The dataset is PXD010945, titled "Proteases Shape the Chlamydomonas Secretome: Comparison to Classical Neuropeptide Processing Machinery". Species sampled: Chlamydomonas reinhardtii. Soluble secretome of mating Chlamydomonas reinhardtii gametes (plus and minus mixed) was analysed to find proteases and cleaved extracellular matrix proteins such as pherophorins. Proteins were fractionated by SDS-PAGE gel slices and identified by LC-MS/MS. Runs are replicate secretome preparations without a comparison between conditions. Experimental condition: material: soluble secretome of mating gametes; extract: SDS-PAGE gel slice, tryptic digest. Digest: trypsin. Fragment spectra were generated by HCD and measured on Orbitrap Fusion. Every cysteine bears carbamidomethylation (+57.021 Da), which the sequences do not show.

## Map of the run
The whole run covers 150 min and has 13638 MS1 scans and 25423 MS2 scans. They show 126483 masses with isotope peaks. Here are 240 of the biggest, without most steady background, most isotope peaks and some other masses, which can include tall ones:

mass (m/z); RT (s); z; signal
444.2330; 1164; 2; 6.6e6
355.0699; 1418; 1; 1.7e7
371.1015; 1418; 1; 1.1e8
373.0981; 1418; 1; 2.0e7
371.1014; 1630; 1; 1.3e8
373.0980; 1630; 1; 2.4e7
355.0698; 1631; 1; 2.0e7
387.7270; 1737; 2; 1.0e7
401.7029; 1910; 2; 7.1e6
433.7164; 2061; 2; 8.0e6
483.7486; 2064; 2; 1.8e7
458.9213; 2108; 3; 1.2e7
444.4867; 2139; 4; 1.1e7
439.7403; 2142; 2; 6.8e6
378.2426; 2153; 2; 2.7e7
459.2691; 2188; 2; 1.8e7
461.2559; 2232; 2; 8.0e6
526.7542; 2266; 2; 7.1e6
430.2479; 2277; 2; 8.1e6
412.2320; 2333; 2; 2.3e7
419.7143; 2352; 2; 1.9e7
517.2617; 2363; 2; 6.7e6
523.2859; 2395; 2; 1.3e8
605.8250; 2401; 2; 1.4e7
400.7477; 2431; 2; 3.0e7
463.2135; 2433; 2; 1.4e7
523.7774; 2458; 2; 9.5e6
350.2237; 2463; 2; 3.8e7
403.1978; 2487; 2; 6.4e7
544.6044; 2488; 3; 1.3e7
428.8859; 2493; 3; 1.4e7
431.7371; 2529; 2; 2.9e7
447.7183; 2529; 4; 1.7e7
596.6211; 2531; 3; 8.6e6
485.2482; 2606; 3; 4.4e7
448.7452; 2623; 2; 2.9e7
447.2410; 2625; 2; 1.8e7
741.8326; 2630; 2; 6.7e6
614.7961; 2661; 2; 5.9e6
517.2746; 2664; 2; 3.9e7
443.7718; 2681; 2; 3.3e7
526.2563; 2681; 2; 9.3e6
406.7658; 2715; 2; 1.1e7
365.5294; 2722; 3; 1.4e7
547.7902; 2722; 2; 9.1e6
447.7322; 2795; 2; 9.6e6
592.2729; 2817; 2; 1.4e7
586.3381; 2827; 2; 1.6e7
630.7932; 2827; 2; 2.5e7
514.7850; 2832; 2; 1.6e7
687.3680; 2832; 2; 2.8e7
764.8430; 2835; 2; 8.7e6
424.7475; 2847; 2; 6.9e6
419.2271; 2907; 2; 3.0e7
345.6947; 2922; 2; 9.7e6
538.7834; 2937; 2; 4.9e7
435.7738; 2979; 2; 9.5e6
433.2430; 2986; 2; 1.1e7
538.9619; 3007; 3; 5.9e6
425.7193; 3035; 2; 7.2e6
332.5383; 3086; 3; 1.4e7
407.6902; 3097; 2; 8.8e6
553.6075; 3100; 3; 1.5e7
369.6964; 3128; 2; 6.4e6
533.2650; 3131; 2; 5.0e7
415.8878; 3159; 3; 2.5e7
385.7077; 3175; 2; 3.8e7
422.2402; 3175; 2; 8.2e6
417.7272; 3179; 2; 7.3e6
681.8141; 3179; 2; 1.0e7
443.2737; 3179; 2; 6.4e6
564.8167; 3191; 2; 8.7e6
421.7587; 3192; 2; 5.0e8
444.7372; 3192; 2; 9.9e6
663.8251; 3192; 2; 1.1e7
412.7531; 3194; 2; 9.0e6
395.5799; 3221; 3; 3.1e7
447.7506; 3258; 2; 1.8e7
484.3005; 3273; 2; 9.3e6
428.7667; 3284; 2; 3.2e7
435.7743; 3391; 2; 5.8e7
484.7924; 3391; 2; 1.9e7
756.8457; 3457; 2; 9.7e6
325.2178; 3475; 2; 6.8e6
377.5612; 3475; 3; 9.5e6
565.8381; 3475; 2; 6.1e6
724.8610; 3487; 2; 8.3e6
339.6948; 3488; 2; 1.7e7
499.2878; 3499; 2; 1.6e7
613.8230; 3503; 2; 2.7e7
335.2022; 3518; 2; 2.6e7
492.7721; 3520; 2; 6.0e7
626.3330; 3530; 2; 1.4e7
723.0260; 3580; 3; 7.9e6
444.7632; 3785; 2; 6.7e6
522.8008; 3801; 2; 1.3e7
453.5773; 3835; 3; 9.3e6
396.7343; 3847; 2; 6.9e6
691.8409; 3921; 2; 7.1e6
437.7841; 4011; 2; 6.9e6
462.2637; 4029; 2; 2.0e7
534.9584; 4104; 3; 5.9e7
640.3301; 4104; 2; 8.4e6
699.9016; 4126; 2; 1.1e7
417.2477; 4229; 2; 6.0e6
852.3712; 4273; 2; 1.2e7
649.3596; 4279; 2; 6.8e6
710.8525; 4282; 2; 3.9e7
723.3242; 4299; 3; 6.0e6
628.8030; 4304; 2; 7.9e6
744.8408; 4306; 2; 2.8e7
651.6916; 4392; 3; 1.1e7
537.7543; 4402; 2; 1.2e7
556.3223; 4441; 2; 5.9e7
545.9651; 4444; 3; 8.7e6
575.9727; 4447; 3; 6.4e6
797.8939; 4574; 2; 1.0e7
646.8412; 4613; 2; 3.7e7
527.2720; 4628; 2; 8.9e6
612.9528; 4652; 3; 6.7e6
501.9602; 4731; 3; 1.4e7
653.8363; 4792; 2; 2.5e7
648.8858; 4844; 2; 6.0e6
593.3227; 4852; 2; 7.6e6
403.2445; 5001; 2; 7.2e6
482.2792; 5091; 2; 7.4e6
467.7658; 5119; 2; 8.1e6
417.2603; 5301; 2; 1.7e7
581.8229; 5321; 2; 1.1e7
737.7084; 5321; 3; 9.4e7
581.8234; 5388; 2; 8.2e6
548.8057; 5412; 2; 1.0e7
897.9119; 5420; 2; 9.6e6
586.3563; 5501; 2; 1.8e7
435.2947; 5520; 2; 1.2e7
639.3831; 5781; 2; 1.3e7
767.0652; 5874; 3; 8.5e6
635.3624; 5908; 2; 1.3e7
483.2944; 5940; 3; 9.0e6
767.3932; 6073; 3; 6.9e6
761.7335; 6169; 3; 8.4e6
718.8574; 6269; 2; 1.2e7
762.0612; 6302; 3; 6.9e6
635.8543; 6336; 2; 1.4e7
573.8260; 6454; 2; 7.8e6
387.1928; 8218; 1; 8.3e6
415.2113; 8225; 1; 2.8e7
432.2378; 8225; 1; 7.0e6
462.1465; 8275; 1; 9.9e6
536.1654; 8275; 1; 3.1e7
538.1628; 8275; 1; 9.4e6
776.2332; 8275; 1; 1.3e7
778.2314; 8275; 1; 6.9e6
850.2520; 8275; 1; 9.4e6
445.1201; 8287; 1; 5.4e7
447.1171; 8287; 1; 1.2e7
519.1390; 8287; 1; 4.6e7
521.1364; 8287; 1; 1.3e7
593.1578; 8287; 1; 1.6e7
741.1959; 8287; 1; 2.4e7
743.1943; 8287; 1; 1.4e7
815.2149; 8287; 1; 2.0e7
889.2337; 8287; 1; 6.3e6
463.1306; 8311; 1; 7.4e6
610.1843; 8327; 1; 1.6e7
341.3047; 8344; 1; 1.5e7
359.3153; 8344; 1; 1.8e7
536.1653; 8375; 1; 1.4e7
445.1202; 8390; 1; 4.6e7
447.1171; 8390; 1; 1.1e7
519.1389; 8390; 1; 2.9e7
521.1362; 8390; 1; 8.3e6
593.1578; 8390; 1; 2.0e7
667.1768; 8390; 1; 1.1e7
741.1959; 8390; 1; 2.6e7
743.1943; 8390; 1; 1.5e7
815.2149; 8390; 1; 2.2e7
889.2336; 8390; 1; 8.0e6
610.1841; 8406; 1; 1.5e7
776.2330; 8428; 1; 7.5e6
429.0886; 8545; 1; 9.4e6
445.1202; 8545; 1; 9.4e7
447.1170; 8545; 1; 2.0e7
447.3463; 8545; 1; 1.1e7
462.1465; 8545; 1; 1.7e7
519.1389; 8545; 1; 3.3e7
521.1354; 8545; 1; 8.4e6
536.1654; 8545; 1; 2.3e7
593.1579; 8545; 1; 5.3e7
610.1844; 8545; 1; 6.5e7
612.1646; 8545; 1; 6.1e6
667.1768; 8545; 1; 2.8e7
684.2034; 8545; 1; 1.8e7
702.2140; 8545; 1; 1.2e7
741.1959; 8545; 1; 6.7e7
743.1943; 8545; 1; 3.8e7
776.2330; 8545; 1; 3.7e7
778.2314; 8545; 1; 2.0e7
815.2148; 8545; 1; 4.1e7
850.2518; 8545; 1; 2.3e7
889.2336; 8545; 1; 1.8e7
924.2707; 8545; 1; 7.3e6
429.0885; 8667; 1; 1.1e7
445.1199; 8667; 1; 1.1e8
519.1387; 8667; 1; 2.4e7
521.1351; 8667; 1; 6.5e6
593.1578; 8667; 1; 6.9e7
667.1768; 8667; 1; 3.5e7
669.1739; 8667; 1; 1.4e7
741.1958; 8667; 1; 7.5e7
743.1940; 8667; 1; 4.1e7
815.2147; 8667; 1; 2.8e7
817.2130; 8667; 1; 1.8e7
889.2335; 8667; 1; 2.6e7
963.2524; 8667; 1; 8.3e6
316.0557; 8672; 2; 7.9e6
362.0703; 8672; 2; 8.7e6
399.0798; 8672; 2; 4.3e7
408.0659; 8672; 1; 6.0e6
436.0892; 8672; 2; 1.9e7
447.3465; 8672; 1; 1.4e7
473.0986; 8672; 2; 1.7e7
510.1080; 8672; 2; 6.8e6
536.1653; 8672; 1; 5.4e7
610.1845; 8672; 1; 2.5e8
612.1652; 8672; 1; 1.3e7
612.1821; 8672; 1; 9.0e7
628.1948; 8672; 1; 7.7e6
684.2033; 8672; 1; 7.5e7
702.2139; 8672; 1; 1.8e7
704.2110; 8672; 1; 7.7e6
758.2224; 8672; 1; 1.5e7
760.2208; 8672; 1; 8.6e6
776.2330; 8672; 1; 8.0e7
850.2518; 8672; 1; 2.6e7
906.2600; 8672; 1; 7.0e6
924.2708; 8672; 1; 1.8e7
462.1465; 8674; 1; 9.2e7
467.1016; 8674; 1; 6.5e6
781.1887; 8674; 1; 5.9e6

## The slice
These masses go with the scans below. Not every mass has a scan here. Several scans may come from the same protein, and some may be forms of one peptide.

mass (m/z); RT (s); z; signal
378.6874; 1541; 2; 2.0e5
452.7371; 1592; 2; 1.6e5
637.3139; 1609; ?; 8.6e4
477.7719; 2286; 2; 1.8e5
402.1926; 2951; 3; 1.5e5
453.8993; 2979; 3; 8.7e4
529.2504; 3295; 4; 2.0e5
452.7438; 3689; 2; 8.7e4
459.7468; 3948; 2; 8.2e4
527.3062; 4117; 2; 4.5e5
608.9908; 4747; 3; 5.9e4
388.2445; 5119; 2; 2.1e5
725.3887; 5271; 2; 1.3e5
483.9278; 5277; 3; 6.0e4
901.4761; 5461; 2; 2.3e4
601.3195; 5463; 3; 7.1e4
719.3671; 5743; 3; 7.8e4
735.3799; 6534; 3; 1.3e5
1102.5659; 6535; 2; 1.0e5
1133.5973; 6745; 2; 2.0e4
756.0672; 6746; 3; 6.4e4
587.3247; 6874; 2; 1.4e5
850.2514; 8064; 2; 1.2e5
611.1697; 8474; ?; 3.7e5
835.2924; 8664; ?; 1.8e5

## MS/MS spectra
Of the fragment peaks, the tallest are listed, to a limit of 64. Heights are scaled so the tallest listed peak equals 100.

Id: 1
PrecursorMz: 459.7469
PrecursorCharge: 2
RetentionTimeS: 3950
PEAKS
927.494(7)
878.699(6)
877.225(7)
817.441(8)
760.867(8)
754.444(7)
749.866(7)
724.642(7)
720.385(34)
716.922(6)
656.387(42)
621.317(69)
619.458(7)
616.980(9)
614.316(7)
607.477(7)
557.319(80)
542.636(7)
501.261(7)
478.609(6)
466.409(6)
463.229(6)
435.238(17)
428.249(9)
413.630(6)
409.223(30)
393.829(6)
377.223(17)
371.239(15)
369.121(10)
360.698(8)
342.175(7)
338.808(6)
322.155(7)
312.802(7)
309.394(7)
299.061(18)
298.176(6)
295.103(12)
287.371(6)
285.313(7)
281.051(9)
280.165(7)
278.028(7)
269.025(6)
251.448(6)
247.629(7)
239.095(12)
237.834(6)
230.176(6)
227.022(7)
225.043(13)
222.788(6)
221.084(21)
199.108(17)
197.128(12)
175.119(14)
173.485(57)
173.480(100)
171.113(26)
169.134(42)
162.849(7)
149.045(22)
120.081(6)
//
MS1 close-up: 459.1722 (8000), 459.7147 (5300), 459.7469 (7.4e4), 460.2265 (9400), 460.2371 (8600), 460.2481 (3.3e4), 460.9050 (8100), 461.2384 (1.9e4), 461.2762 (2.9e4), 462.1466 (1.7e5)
ID: TPVWLM[Oxidation]R - 99%
Protein: Uroporphyrinogen decarboxylase (CHLRE_02g073700v5, A8I9S9)
Peak labels: 171.113 (a2); 175.119 (y1); 199.108 (b2); 280.165 (b3-H2O); 298.176 (b3); 322.155 (y2); 360.698 (y5++); 371.239 (y3-CH4SO); 377.223 (y6-CH4SO++); 409.223 (y6++); 435.238 (y3); 557.319 (y4-CH4SO); 621.317 (y4); 656.387 (y5-CH4SO); 720.385 (y5); 817.441 (y6)

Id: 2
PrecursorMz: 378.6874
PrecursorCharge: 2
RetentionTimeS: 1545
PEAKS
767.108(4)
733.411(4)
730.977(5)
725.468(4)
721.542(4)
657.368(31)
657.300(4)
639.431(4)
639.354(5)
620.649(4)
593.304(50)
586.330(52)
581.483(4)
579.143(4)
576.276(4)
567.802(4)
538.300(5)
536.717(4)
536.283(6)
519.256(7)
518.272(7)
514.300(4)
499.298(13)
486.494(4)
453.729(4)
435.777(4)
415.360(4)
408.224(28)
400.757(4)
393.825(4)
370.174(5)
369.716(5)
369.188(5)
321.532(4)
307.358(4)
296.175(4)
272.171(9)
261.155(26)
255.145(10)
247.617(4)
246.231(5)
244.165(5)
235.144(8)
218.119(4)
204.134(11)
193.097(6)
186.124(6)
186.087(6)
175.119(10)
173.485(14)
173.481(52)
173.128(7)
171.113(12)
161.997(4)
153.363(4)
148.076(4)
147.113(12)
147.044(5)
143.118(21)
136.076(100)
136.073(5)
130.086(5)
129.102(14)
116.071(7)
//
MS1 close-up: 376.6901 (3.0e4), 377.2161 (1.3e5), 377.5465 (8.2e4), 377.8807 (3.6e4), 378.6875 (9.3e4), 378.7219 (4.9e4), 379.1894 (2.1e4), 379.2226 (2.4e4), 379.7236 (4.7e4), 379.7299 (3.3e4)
ID: YGQFGGK - 99%
Protein: Tryptophan synthase (CHLRE_03g161400v5, A8IFZ9)
Peak labels: 129.102 (y1-H2O); 130.086 (y1-NH3); 136.076 (imm. Y); 147.113 (y1); 186.124 (y2-H2O); 193.097 (a2); 204.134 (y2); 261.155 (y3); 370.174 (prec-NH3++); 408.224 (y4); 519.256 (y5-NH3); 536.283 (y5); 576.276 (y6-NH3); 593.304 (y6)

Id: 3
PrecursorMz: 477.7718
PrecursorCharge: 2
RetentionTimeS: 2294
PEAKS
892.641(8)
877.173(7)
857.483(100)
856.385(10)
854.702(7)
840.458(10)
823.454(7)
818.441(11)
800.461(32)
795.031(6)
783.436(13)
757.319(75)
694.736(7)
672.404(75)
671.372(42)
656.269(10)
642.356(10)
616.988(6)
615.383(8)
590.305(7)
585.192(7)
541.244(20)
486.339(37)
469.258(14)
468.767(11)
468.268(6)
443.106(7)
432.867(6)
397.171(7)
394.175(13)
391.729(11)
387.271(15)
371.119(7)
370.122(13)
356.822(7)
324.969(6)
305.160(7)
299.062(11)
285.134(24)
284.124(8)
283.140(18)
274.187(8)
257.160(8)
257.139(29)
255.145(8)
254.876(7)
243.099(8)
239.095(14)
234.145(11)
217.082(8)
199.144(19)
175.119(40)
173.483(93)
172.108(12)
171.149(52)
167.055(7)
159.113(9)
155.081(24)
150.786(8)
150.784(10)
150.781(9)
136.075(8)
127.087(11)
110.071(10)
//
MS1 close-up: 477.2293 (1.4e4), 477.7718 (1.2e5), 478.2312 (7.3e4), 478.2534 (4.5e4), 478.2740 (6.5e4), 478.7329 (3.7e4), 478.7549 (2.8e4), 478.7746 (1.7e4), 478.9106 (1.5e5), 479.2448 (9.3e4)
ID: PGQGEVLVR - 99%
Protein: Enoyl reductase (ER) domain-containing protein (CHLRE_11g476550v5, A8J6Y3)
Peak labels: 127.087 (a2); 155.081 (b2); 175.119 (y1); 255.145 (a3); 257.160 (y2-NH3); 274.187 (y2); 283.140 (b3); 387.271 (y3); 391.729 (y7-H2O++); 468.767 (prec-H2O++); 469.258 (prec-NH3++); 486.339 (y4); 615.383 (y5); 672.404 (y6); 783.436 (y7-NH3); 800.461 (y7); 840.458 (y8-NH3); 857.483 (y8)

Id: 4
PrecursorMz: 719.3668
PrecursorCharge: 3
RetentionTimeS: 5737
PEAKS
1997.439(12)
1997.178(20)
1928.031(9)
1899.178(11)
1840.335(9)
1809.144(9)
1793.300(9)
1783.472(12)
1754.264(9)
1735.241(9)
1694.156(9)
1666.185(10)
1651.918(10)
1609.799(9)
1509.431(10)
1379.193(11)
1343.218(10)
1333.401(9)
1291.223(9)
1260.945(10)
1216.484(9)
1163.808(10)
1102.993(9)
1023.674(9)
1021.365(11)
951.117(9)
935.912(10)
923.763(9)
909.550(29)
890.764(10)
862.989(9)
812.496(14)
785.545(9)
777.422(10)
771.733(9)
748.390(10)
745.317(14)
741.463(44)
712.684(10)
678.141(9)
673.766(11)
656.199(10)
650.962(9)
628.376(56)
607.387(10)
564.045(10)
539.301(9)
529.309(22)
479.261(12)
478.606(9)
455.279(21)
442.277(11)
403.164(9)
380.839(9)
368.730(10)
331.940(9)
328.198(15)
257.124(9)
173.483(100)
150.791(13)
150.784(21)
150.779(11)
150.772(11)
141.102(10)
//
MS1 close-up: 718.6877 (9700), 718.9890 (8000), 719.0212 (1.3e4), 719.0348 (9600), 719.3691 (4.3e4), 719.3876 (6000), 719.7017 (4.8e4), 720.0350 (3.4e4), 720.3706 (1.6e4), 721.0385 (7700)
ID: GAAGVLECVAGDM[Oxidation]PAIVSPAVR - 90%
Protein: Enoyl reductase (ER) domain-containing protein (CHLRE_11g476550v5, A8J6Y3)
Peak labels: 257.124 (b4); 328.198 (y3-NH3); 403.164 (internal LEC); 442.277 (y4); 455.279 (y9++); 529.309 (y5); 628.376 (y6); 741.463 (y7); 812.496 (y8); 909.550 (y9)

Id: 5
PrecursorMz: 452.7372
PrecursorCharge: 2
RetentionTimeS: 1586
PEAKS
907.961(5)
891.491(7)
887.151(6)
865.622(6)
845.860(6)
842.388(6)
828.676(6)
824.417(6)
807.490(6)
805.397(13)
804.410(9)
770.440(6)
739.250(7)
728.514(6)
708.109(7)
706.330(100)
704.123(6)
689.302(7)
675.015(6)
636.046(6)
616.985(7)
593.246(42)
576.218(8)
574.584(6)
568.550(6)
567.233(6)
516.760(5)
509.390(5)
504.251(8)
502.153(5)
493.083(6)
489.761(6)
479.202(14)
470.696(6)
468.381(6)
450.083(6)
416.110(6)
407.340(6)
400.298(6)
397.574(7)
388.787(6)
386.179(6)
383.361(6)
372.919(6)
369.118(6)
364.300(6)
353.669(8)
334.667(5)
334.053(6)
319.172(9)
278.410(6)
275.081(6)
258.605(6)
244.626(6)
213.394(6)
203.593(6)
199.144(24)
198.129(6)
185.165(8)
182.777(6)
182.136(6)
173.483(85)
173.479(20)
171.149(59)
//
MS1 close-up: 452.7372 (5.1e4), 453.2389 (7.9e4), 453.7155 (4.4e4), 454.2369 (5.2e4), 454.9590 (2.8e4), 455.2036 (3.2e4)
ID: VVINCSGR - 99%
Protein: Tryptophan synthase (CHLRE_03g161400v5, A8IFZ9)
Peak labels: 171.149 (a2); 199.144 (b2); 275.081 (internal NC); 319.172 (y3); 353.669 (y6++); 479.202 (y4); 576.218 (y5-NH3); 593.246 (y5); 689.302 (y6-NH3); 706.330 (y6); 805.397 (y7)

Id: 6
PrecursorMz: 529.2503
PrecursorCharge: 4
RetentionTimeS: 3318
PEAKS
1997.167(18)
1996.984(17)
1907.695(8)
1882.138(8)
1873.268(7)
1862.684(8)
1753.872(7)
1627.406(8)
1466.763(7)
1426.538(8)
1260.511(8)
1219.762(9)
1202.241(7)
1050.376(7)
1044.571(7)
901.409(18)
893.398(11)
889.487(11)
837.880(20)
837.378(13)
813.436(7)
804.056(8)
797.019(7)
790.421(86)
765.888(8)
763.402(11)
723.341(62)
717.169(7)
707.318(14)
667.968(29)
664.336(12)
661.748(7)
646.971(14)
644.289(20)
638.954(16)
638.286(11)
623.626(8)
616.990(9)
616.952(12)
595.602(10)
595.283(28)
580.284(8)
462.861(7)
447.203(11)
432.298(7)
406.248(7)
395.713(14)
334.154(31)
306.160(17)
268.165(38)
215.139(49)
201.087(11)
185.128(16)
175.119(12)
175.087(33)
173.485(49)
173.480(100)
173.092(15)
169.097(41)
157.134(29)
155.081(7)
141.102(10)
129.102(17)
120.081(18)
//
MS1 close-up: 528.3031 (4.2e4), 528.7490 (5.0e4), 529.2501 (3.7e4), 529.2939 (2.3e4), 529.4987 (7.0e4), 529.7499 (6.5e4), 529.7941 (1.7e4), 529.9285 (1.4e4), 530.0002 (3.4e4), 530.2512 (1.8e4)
ID: no confident match

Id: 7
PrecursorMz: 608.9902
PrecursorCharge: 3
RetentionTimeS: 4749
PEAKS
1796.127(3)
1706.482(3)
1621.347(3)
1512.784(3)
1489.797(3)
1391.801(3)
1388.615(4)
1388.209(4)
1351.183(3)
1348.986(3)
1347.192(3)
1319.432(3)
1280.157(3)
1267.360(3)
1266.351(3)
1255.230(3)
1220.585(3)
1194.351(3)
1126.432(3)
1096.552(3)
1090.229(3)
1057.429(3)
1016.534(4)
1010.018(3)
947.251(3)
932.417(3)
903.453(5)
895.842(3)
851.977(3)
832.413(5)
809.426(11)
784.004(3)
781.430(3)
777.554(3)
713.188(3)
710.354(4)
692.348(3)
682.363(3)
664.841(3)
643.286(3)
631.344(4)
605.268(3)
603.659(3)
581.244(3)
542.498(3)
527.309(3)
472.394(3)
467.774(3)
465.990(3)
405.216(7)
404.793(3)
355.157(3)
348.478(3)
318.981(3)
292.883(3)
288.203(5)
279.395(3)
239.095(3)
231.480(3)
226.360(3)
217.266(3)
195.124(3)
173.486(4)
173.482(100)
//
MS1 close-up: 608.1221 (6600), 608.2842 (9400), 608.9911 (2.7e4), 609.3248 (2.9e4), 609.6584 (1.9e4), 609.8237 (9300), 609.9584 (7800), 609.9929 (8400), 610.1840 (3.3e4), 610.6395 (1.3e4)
ID: EGARPQAVIASNLDDLR - 90%
Protein: SRP54-type proteins GTP-binding domain-containing protein (CHLRE_05g241450v5, A0A2K3DT85)
Peak labels: 288.203 (y2); 405.216 (b8++); 631.344 (y5); 682.363 (a7); 692.348 (b7-H2O); 710.354 (b7); 781.430 (a8); 809.426 (b8); 832.413 (y7); 903.453 (y8); 1016.534 (y9)

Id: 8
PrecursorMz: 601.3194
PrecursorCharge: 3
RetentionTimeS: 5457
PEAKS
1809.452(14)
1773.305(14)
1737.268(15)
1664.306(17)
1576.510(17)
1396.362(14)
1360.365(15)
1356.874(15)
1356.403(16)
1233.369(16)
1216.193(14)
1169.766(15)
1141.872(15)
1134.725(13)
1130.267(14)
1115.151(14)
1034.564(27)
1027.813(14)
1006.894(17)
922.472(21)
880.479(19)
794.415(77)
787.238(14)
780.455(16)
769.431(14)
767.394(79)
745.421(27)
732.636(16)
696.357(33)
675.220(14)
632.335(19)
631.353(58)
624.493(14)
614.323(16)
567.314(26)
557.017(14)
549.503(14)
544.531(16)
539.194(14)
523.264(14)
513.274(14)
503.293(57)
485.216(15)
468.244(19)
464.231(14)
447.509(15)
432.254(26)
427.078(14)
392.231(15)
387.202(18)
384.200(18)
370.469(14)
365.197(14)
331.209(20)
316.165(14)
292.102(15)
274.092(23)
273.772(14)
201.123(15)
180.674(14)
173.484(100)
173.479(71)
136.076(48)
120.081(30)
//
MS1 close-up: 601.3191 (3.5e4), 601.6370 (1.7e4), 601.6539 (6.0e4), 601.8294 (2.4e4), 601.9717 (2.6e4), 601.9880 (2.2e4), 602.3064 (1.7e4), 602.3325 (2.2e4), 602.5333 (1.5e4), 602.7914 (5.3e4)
ID: PLEGAVEALQYQATVGR - 99%
Protein: Enoyl reductase (ER) domain-containing protein (CHLRE_11g476550v5, A8J6Y3)
Peak labels: 136.076 (imm. Y); 331.209 (y3); 432.254 (y4); 468.244 (b5); 503.293 (y5); 567.314 (b6); 614.323 (y6-NH3); 631.353 (y6); 696.357 (b7); 767.394 (b8); 794.415 (y7); 880.479 (b9); 922.472 (y8)

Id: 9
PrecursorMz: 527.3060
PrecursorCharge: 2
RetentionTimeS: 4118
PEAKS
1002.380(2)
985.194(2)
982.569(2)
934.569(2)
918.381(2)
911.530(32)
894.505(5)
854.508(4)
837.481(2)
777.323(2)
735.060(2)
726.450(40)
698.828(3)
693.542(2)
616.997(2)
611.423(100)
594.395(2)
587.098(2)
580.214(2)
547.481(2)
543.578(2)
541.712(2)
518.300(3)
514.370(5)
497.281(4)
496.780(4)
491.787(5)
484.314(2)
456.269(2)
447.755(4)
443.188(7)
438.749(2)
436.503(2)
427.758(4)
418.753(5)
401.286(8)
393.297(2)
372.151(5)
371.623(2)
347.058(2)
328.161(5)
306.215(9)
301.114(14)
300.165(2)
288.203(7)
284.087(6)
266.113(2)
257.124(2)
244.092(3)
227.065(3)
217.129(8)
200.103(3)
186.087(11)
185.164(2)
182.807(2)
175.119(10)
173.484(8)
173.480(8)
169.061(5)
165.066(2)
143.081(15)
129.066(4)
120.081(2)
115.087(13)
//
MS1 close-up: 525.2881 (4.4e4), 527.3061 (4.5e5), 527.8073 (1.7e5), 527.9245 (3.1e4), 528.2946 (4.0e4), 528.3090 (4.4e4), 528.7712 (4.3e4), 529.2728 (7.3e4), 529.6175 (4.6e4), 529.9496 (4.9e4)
ID: AAGQDPLLLR - 99%
Protein: Uroporphyrinogen decarboxylase (CHLRE_02g073700v5, A8I9S9)
Peak labels: 115.087 (a2); 129.066 (internal AG); 143.081 (b2); 175.119 (y1); 186.087 (internal GQ); 200.103 (b3); 244.092 (internal QD); 257.124 (internal AGQ); 288.203 (y2); 300.165 (a4); 301.114 (internal GQD); 306.215 (y5++); 328.161 (b4); 372.151 (internal AGQD); 401.286 (y3); 418.753 (y7-H2O++); 427.758 (y7++); 443.188 (b5); 447.755 (y8-NH3++); 456.269 (y8++); 491.787 (y9++); 514.370 (y4); 518.300 (prec-H2O++); 594.395 (y5-NH3); 611.423 (y5); 726.450 (y6); 837.481 (y7-NH3); 854.508 (y7); 894.505 (y8-NH3); 911.530 (y8); 982.569 (y9)

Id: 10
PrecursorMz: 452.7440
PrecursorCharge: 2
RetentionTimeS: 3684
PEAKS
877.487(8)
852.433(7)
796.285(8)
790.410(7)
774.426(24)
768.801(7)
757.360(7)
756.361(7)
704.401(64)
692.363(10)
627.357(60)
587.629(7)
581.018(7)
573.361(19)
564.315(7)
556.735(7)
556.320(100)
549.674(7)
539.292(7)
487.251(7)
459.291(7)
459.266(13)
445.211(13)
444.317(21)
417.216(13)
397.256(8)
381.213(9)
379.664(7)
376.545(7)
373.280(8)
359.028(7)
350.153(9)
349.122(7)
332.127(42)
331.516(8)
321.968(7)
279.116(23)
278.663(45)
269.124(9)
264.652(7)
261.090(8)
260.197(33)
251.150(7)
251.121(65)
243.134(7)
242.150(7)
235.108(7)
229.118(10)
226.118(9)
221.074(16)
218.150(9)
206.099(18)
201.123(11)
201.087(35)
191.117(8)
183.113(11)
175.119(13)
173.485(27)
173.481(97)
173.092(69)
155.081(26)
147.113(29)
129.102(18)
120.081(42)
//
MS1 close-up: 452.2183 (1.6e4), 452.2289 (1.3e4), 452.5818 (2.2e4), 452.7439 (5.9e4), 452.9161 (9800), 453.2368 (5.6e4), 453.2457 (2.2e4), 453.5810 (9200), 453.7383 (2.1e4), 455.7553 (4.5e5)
ID: AEMEAILK - 99%
Protein: Tryptophan synthase (CHLRE_03g161400v5, A8IFZ9)
Peak labels: 129.102 (y1-H2O); 147.113 (y1); 173.092 (a2); 201.087 (b2); 260.197 (y2); 332.127 (b3); 373.280 (y3); 444.317 (y4); 445.211 (internal MEAI); 573.361 (y5); 704.401 (y6)
Further peaks fit a co-eluting peptide: MFAPGNLR [z=2] - 175.119 (y1); 279.116 (b2); 350.153 (b3); 459.266 (y4); 556.320 (y5); 627.357 (y6); 774.426 (y7)

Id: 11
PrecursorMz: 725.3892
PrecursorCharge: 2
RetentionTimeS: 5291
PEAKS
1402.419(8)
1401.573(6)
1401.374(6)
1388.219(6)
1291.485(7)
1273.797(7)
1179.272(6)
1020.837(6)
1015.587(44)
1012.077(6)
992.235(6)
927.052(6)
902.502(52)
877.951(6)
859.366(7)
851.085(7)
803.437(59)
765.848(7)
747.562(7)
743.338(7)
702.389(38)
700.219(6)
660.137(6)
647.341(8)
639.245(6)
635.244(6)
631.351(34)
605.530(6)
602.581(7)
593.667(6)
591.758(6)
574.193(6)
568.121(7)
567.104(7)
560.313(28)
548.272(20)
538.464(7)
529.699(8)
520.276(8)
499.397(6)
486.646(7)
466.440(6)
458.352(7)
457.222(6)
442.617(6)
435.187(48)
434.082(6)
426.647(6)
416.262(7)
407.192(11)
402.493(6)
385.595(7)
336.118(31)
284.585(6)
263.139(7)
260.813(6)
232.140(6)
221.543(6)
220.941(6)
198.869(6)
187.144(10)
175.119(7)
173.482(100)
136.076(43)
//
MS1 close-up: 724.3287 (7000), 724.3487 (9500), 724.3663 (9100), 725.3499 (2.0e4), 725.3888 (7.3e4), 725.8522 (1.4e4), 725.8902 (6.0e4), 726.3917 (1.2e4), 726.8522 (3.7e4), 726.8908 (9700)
ID: GDYVIVTAAGSALGR - 99%
Protein: Enoyl reductase (ER) domain-containing protein (CHLRE_11g476550v5, A8J6Y3)
Peak labels: 136.076 (imm. Y); 175.119 (y1); 232.140 (y2); 263.139 (internal YV); 336.118 (b3); 407.192 (a4); 416.262 (y4); 435.187 (b4); 520.276 (a5); 548.272 (b5); 560.313 (y6); 631.351 (y7); 647.341 (b6); 702.389 (y8); 803.437 (y9); 902.502 (y10); 1015.587 (y11)

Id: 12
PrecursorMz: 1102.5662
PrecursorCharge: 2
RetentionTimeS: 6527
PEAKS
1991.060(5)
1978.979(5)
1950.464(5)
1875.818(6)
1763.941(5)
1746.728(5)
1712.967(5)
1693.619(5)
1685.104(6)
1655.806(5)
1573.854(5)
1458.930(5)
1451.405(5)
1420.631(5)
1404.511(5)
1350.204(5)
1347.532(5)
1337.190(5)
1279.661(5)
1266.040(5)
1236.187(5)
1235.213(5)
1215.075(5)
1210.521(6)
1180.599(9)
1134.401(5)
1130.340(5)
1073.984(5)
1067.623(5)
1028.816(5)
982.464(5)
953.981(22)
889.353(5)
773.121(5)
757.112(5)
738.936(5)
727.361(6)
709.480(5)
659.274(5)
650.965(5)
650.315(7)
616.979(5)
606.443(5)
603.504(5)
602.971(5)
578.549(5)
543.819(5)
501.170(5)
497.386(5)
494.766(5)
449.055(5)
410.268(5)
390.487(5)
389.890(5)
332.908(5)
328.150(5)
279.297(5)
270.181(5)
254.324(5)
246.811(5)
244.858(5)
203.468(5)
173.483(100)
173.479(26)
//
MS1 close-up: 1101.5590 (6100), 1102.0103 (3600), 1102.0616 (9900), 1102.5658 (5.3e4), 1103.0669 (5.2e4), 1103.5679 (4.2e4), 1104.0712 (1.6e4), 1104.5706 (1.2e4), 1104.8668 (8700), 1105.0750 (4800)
ID: [Acetyl]-AAIPETQTAVVVNAFGPDYAK - 90%
Protein: Enoyl reductase (ER) domain-containing protein (CHLRE_11g476550v5, A8J6Y3)
Peak labels: 270.181 (a3); 650.315 (y6); 953.981 (y18++); 982.464 (y9); 1180.599 (y11); 1279.661 (y12)

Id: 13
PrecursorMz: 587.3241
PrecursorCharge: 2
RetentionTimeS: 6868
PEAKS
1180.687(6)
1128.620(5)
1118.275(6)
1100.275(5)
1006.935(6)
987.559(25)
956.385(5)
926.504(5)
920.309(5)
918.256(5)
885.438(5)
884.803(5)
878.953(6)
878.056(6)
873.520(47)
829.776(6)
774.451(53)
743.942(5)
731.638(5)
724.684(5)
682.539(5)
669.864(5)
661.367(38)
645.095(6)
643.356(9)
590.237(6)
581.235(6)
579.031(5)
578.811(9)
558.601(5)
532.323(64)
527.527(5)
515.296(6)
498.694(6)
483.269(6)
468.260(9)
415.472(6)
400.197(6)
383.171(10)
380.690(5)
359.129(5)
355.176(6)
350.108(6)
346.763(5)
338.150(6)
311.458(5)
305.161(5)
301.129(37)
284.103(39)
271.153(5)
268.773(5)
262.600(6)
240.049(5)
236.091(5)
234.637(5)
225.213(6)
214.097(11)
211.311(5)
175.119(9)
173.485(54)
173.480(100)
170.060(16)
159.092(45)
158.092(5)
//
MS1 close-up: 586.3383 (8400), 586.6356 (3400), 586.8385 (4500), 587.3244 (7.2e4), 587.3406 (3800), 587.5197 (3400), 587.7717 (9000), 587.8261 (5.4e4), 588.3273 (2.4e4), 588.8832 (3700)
ID: WNVLEPLFR - 99%
Protein: Enoyl reductase (ER) domain-containing protein (CHLRE_11g476550v5, A8J6Y3)
Peak labels: 158.092 (y1-NH3); 159.092 (imm. W); 175.119 (y1); 284.103 (b2-NH3); 301.129 (b2); 305.161 (y2-NH3); 383.171 (b3-NH3); 400.197 (b3); 515.296 (y4-NH3); 532.323 (y4); 578.811 (prec-NH3++); 643.356 (y5-H2O); 661.367 (y5); 774.451 (y6); 873.520 (y7); 987.559 (y8)

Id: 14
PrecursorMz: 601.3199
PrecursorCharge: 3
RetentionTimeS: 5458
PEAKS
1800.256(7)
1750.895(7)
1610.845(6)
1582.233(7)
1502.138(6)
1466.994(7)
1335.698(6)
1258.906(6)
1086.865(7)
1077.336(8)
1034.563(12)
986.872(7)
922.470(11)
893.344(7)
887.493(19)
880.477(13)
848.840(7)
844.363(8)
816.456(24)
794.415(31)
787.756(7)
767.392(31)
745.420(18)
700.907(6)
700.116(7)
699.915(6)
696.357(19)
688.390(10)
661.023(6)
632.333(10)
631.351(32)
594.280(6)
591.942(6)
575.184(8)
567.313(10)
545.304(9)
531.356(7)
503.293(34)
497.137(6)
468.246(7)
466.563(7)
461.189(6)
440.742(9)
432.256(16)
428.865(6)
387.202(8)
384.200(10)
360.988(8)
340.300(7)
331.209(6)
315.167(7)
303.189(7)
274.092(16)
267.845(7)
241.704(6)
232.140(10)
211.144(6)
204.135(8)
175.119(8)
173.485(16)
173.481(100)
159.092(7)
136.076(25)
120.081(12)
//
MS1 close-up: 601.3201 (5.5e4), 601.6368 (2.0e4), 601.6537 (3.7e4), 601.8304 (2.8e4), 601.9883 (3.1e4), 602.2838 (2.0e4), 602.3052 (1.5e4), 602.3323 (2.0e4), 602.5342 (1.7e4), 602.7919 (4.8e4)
The same precursor as scan 8 and at about the same time. The peaks in common include that scan's b8, b9, y3, y4, y5, y6, y7 and y8.
ID: PLEGAVEALQYQATVGR - 99%
Protein: Enoyl reductase (ER) domain-containing protein (CHLRE_11g476550v5, A8J6Y3)
Peak labels: 136.076 (imm. Y); 175.119 (y1); 211.144 (b2); 232.140 (y2); 331.209 (y3); 432.256 (y4); 468.246 (b5); 503.293 (y5); 567.313 (b6); 631.351 (y6); 696.357 (b7); 767.392 (b8); 794.415 (y7); 880.477 (b9); 922.470 (y8)

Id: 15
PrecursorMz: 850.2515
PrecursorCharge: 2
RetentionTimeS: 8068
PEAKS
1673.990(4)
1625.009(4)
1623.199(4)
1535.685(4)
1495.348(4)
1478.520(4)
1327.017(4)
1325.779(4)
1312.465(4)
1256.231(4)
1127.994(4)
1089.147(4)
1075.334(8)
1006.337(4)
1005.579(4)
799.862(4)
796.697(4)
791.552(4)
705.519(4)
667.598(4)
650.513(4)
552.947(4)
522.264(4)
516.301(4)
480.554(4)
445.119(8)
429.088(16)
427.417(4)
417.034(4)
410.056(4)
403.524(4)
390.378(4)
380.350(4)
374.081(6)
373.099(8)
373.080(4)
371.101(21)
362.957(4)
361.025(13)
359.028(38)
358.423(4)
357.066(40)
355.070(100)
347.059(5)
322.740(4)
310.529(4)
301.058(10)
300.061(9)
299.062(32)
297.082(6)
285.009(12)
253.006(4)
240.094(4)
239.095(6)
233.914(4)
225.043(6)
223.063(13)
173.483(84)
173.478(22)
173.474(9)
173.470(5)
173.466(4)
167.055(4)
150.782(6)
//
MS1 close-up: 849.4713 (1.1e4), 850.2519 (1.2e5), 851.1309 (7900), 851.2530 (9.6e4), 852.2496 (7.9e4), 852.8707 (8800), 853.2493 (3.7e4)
ID: unknown

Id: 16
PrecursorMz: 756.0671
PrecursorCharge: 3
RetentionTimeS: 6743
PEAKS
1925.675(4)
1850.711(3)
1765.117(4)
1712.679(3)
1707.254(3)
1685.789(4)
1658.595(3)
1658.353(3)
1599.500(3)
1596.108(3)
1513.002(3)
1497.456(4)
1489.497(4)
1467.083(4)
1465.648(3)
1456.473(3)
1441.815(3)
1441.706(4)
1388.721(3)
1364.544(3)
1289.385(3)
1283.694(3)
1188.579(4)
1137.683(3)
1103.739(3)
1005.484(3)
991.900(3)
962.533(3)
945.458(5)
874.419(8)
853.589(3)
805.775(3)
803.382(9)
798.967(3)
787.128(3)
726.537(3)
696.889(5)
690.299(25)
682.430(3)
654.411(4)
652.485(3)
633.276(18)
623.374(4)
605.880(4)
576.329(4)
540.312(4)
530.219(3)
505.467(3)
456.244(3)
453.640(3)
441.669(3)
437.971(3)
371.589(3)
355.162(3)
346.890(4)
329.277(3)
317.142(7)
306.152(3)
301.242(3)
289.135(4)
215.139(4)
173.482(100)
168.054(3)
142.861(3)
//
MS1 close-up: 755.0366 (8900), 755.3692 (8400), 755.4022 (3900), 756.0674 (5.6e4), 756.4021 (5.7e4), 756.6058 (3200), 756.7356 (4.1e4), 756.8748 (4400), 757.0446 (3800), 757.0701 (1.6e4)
ID: ELPAVLGLEGVGSVAALGPGCSGR - 90%
Protein: Enoyl reductase (ER) domain-containing protein (CHLRE_11g476550v5, A8J6Y3)
Peak labels: 215.139 (a2); 317.142 (y6++); 623.374 (b6); 633.276 (y6); 690.299 (y7); 803.382 (y8); 874.419 (y9); 945.458 (y10); 1188.579 (y13)

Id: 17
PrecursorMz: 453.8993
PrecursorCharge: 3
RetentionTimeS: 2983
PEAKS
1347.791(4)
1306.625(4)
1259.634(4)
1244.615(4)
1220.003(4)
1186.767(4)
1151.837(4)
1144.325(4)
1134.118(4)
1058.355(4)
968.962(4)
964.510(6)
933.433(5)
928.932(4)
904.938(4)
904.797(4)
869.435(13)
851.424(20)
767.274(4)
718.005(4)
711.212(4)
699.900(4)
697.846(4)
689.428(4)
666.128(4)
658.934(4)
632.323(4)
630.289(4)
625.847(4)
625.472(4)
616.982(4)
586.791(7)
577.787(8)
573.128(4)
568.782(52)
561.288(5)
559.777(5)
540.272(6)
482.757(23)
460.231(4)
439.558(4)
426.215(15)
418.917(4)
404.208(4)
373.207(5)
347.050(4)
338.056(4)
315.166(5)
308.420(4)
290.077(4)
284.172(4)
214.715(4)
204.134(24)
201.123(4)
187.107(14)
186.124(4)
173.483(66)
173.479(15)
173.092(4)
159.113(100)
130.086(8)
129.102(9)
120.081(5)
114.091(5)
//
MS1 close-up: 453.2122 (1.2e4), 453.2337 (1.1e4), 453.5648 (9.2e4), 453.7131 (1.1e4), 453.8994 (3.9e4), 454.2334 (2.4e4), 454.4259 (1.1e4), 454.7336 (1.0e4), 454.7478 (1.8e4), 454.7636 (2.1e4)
ID: unidentified

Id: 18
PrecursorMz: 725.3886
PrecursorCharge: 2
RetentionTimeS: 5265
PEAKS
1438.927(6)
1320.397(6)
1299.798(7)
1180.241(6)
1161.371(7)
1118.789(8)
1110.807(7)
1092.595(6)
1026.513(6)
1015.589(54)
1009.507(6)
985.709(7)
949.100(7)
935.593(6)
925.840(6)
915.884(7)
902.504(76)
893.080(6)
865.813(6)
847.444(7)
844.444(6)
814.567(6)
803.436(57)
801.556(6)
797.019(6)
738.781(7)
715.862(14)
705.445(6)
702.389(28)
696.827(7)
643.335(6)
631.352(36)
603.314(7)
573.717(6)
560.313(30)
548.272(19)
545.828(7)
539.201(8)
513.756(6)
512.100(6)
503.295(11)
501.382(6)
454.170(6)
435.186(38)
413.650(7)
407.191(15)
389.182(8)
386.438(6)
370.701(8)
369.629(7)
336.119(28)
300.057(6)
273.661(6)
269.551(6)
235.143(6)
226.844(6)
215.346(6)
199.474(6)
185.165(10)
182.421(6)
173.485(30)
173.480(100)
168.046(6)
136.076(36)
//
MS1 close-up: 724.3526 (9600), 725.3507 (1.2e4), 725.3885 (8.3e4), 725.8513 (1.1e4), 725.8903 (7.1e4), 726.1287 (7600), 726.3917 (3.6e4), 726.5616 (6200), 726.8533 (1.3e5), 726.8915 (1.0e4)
The same precursor as scan 11 and at about the same time. Shared peaks include that scan's b4, b5, y6, y7, y8, y9, y10 and y11.
ID: GDYVIVTAAGSALGR - 99%
Protein: Enoyl reductase (ER) domain-containing protein (CHLRE_11g476550v5, A8J6Y3)
Peak labels: 136.076 (imm. Y); 336.119 (b3); 407.191 (a4); 435.186 (b4); 503.295 (y5); 548.272 (b5); 560.313 (y6); 631.352 (y7); 702.389 (y8); 803.436 (y9); 902.504 (y10); 1015.589 (y11)

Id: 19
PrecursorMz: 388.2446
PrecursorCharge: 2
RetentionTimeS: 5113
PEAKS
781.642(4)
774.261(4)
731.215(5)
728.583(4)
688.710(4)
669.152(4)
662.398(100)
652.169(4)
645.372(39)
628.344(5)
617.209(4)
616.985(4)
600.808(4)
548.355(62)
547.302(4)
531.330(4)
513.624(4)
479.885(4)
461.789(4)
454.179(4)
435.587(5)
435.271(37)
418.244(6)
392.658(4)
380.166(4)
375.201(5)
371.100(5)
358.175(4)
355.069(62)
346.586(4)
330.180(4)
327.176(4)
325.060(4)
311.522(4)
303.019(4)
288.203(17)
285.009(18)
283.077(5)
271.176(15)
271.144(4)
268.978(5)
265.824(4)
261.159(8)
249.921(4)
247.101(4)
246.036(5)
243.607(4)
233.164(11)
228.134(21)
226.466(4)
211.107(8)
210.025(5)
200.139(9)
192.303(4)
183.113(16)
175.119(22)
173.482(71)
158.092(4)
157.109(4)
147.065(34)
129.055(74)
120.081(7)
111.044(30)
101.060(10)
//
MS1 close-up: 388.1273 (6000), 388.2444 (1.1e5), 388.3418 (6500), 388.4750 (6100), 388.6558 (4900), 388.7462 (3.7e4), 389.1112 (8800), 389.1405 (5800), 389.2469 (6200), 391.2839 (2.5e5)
ID: LFGGLLR - 80%
Protein: Guanylate cyclase domain-containing protein (CHLRE_16g677050v5, A0A2K3CVB7), if the peptide is right
Peak labels: 120.081 (imm. F); 157.109 (y1-H2O); 158.092 (y1-NH3); 175.119 (y1); 228.134 (internal GGL); 233.164 (a2); 261.159 (b2); 271.176 (y2-NH3); 288.203 (y2); 375.201 (b4); 645.372 (y6-NH3); 662.398 (y6)

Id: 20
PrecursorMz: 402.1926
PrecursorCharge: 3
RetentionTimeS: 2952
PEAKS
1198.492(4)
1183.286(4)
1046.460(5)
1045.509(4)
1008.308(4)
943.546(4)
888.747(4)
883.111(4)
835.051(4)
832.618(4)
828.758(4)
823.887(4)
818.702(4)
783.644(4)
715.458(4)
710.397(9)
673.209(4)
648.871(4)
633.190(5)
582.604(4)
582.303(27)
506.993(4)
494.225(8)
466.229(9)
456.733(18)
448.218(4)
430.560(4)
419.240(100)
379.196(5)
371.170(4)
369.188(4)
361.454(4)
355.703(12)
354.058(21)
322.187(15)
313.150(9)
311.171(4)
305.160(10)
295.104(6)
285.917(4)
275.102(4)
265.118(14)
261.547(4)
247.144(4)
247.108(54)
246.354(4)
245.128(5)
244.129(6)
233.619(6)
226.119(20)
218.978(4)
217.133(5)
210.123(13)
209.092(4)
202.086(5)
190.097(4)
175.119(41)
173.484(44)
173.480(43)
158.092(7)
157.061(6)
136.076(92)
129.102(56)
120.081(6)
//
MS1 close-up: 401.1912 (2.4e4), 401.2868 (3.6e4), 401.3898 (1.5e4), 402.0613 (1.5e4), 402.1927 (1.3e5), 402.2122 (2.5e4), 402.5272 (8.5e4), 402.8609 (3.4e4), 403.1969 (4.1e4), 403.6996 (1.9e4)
ID: EYSDKYPFR - 99%
Protein: Uroporphyrinogen decarboxylase (CHLRE_02g073700v5, A8I9S9)
Peak labels: 120.081 (imm. F); 136.076 (imm. Y); 158.092 (y1-NH3); 175.119 (y1); 210.123 (y3++); 217.133 (internal PF-CO); 244.129 (internal DK); 245.128 (internal PF); 265.118 (a2); 275.102 (b2-H2O); 305.160 (y2-NH3); 322.187 (y2); 355.703 (y5++); 419.240 (y3); 448.218 (y7-NH3++); 456.733 (y7++); 494.225 (internal YSDK); 582.303 (y4); 710.397 (y5)

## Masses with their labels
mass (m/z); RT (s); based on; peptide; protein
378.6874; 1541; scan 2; YGQFGGK; Tryptophan synthase (A8IFZ9)
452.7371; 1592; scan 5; VVINCSGR; Tryptophan synthase (A8IFZ9)
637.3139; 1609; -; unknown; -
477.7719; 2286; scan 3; PGQGEVLVR; Enoyl reductase (ER) domain-containing protein (A8J6Y3)
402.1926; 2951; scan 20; EYSDKYPFR; Uroporphyrinogen decarboxylase (A8I9S9)
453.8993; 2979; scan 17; unknown; -
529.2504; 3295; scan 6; unknown; -
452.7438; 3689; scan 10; AEMEAILK; Tryptophan synthase (A8IFZ9)
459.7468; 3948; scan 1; TPVWLM[Oxidation]R; Uroporphyrinogen decarboxylase (A8I9S9)
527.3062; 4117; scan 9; AAGQDPLLLR; Uroporphyrinogen decarboxylase (A8I9S9)
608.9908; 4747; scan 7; EGARPQAVIASNLDDLR; SRP54-type proteins GTP-binding domain-containing protein (A0A2K3DT85)
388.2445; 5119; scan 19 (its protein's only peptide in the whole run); LFGGLLR (uncertain); Guanylate cyclase domain-containing protein (A0A2K3CVB7), if the peptide is right (rests on one peptide)
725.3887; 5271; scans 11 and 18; GDYVIVTAAGSALGR; Enoyl reductase (ER) domain-containing protein (A8J6Y3)
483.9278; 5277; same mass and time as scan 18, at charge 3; GDYVIVTAAGSALGR; Enoyl reductase (ER) domain-containing protein (A8J6Y3)
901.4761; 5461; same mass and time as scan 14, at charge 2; PLEGAVEALQYQATVGR; Enoyl reductase (ER) domain-containing protein (A8J6Y3)
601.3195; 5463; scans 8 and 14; PLEGAVEALQYQATVGR; Enoyl reductase (ER) domain-containing protein (A8J6Y3)
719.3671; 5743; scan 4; GAAGVLECVAGDM[Oxidation]PAIVSPAVR; Enoyl reductase (ER) domain-containing protein (A8J6Y3)
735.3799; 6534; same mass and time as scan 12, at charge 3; [Acetyl]-AAIPETQTAVVVNAFGPDYAK; Enoyl reductase (ER) domain-containing protein (A8J6Y3)
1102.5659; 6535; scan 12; [Acetyl]-AAIPETQTAVVVNAFGPDYAK; Enoyl reductase (ER) domain-containing protein (A8J6Y3)
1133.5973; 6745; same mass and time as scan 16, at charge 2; ELPAVLGLEGVGSVAALGPGCSGR; Enoyl reductase (ER) domain-containing protein (A8J6Y3)
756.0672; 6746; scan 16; ELPAVLGLEGVGSVAALGPGCSGR; Enoyl reductase (ER) domain-containing protein (A8J6Y3)
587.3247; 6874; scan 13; WNVLEPLFR; Enoyl reductase (ER) domain-containing protein (A8J6Y3)
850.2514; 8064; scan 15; unknown; -
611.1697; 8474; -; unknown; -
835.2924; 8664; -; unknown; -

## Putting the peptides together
- Scans 1, 9 and 20: 3 peptides of Uroporphyrinogen decarboxylase (CHLRE_02g073700v5, A8I9S9). These scans cover residues 37-46, 56-62 and 73-81 of its 398 residues.
- Scans 2, 5 and 10: 3 peptides of Tryptophan synthase (CHLRE_03g161400v5, A8IFZ9). These scans cover residues 59-65, 93-100 and 427-434 of its 448 residues.
- Scans 3, 4, 8, 11, 12, 13, 14, 16 and 18: 7 peptides of Enoyl reductase (ER) domain-containing protein (CHLRE_11g476550v5, A8J6Y3). These scans cover residues 2-22, 34-42, 67-90, 157-171, 230-251, 269-277 and 323-339 of its 347 residues.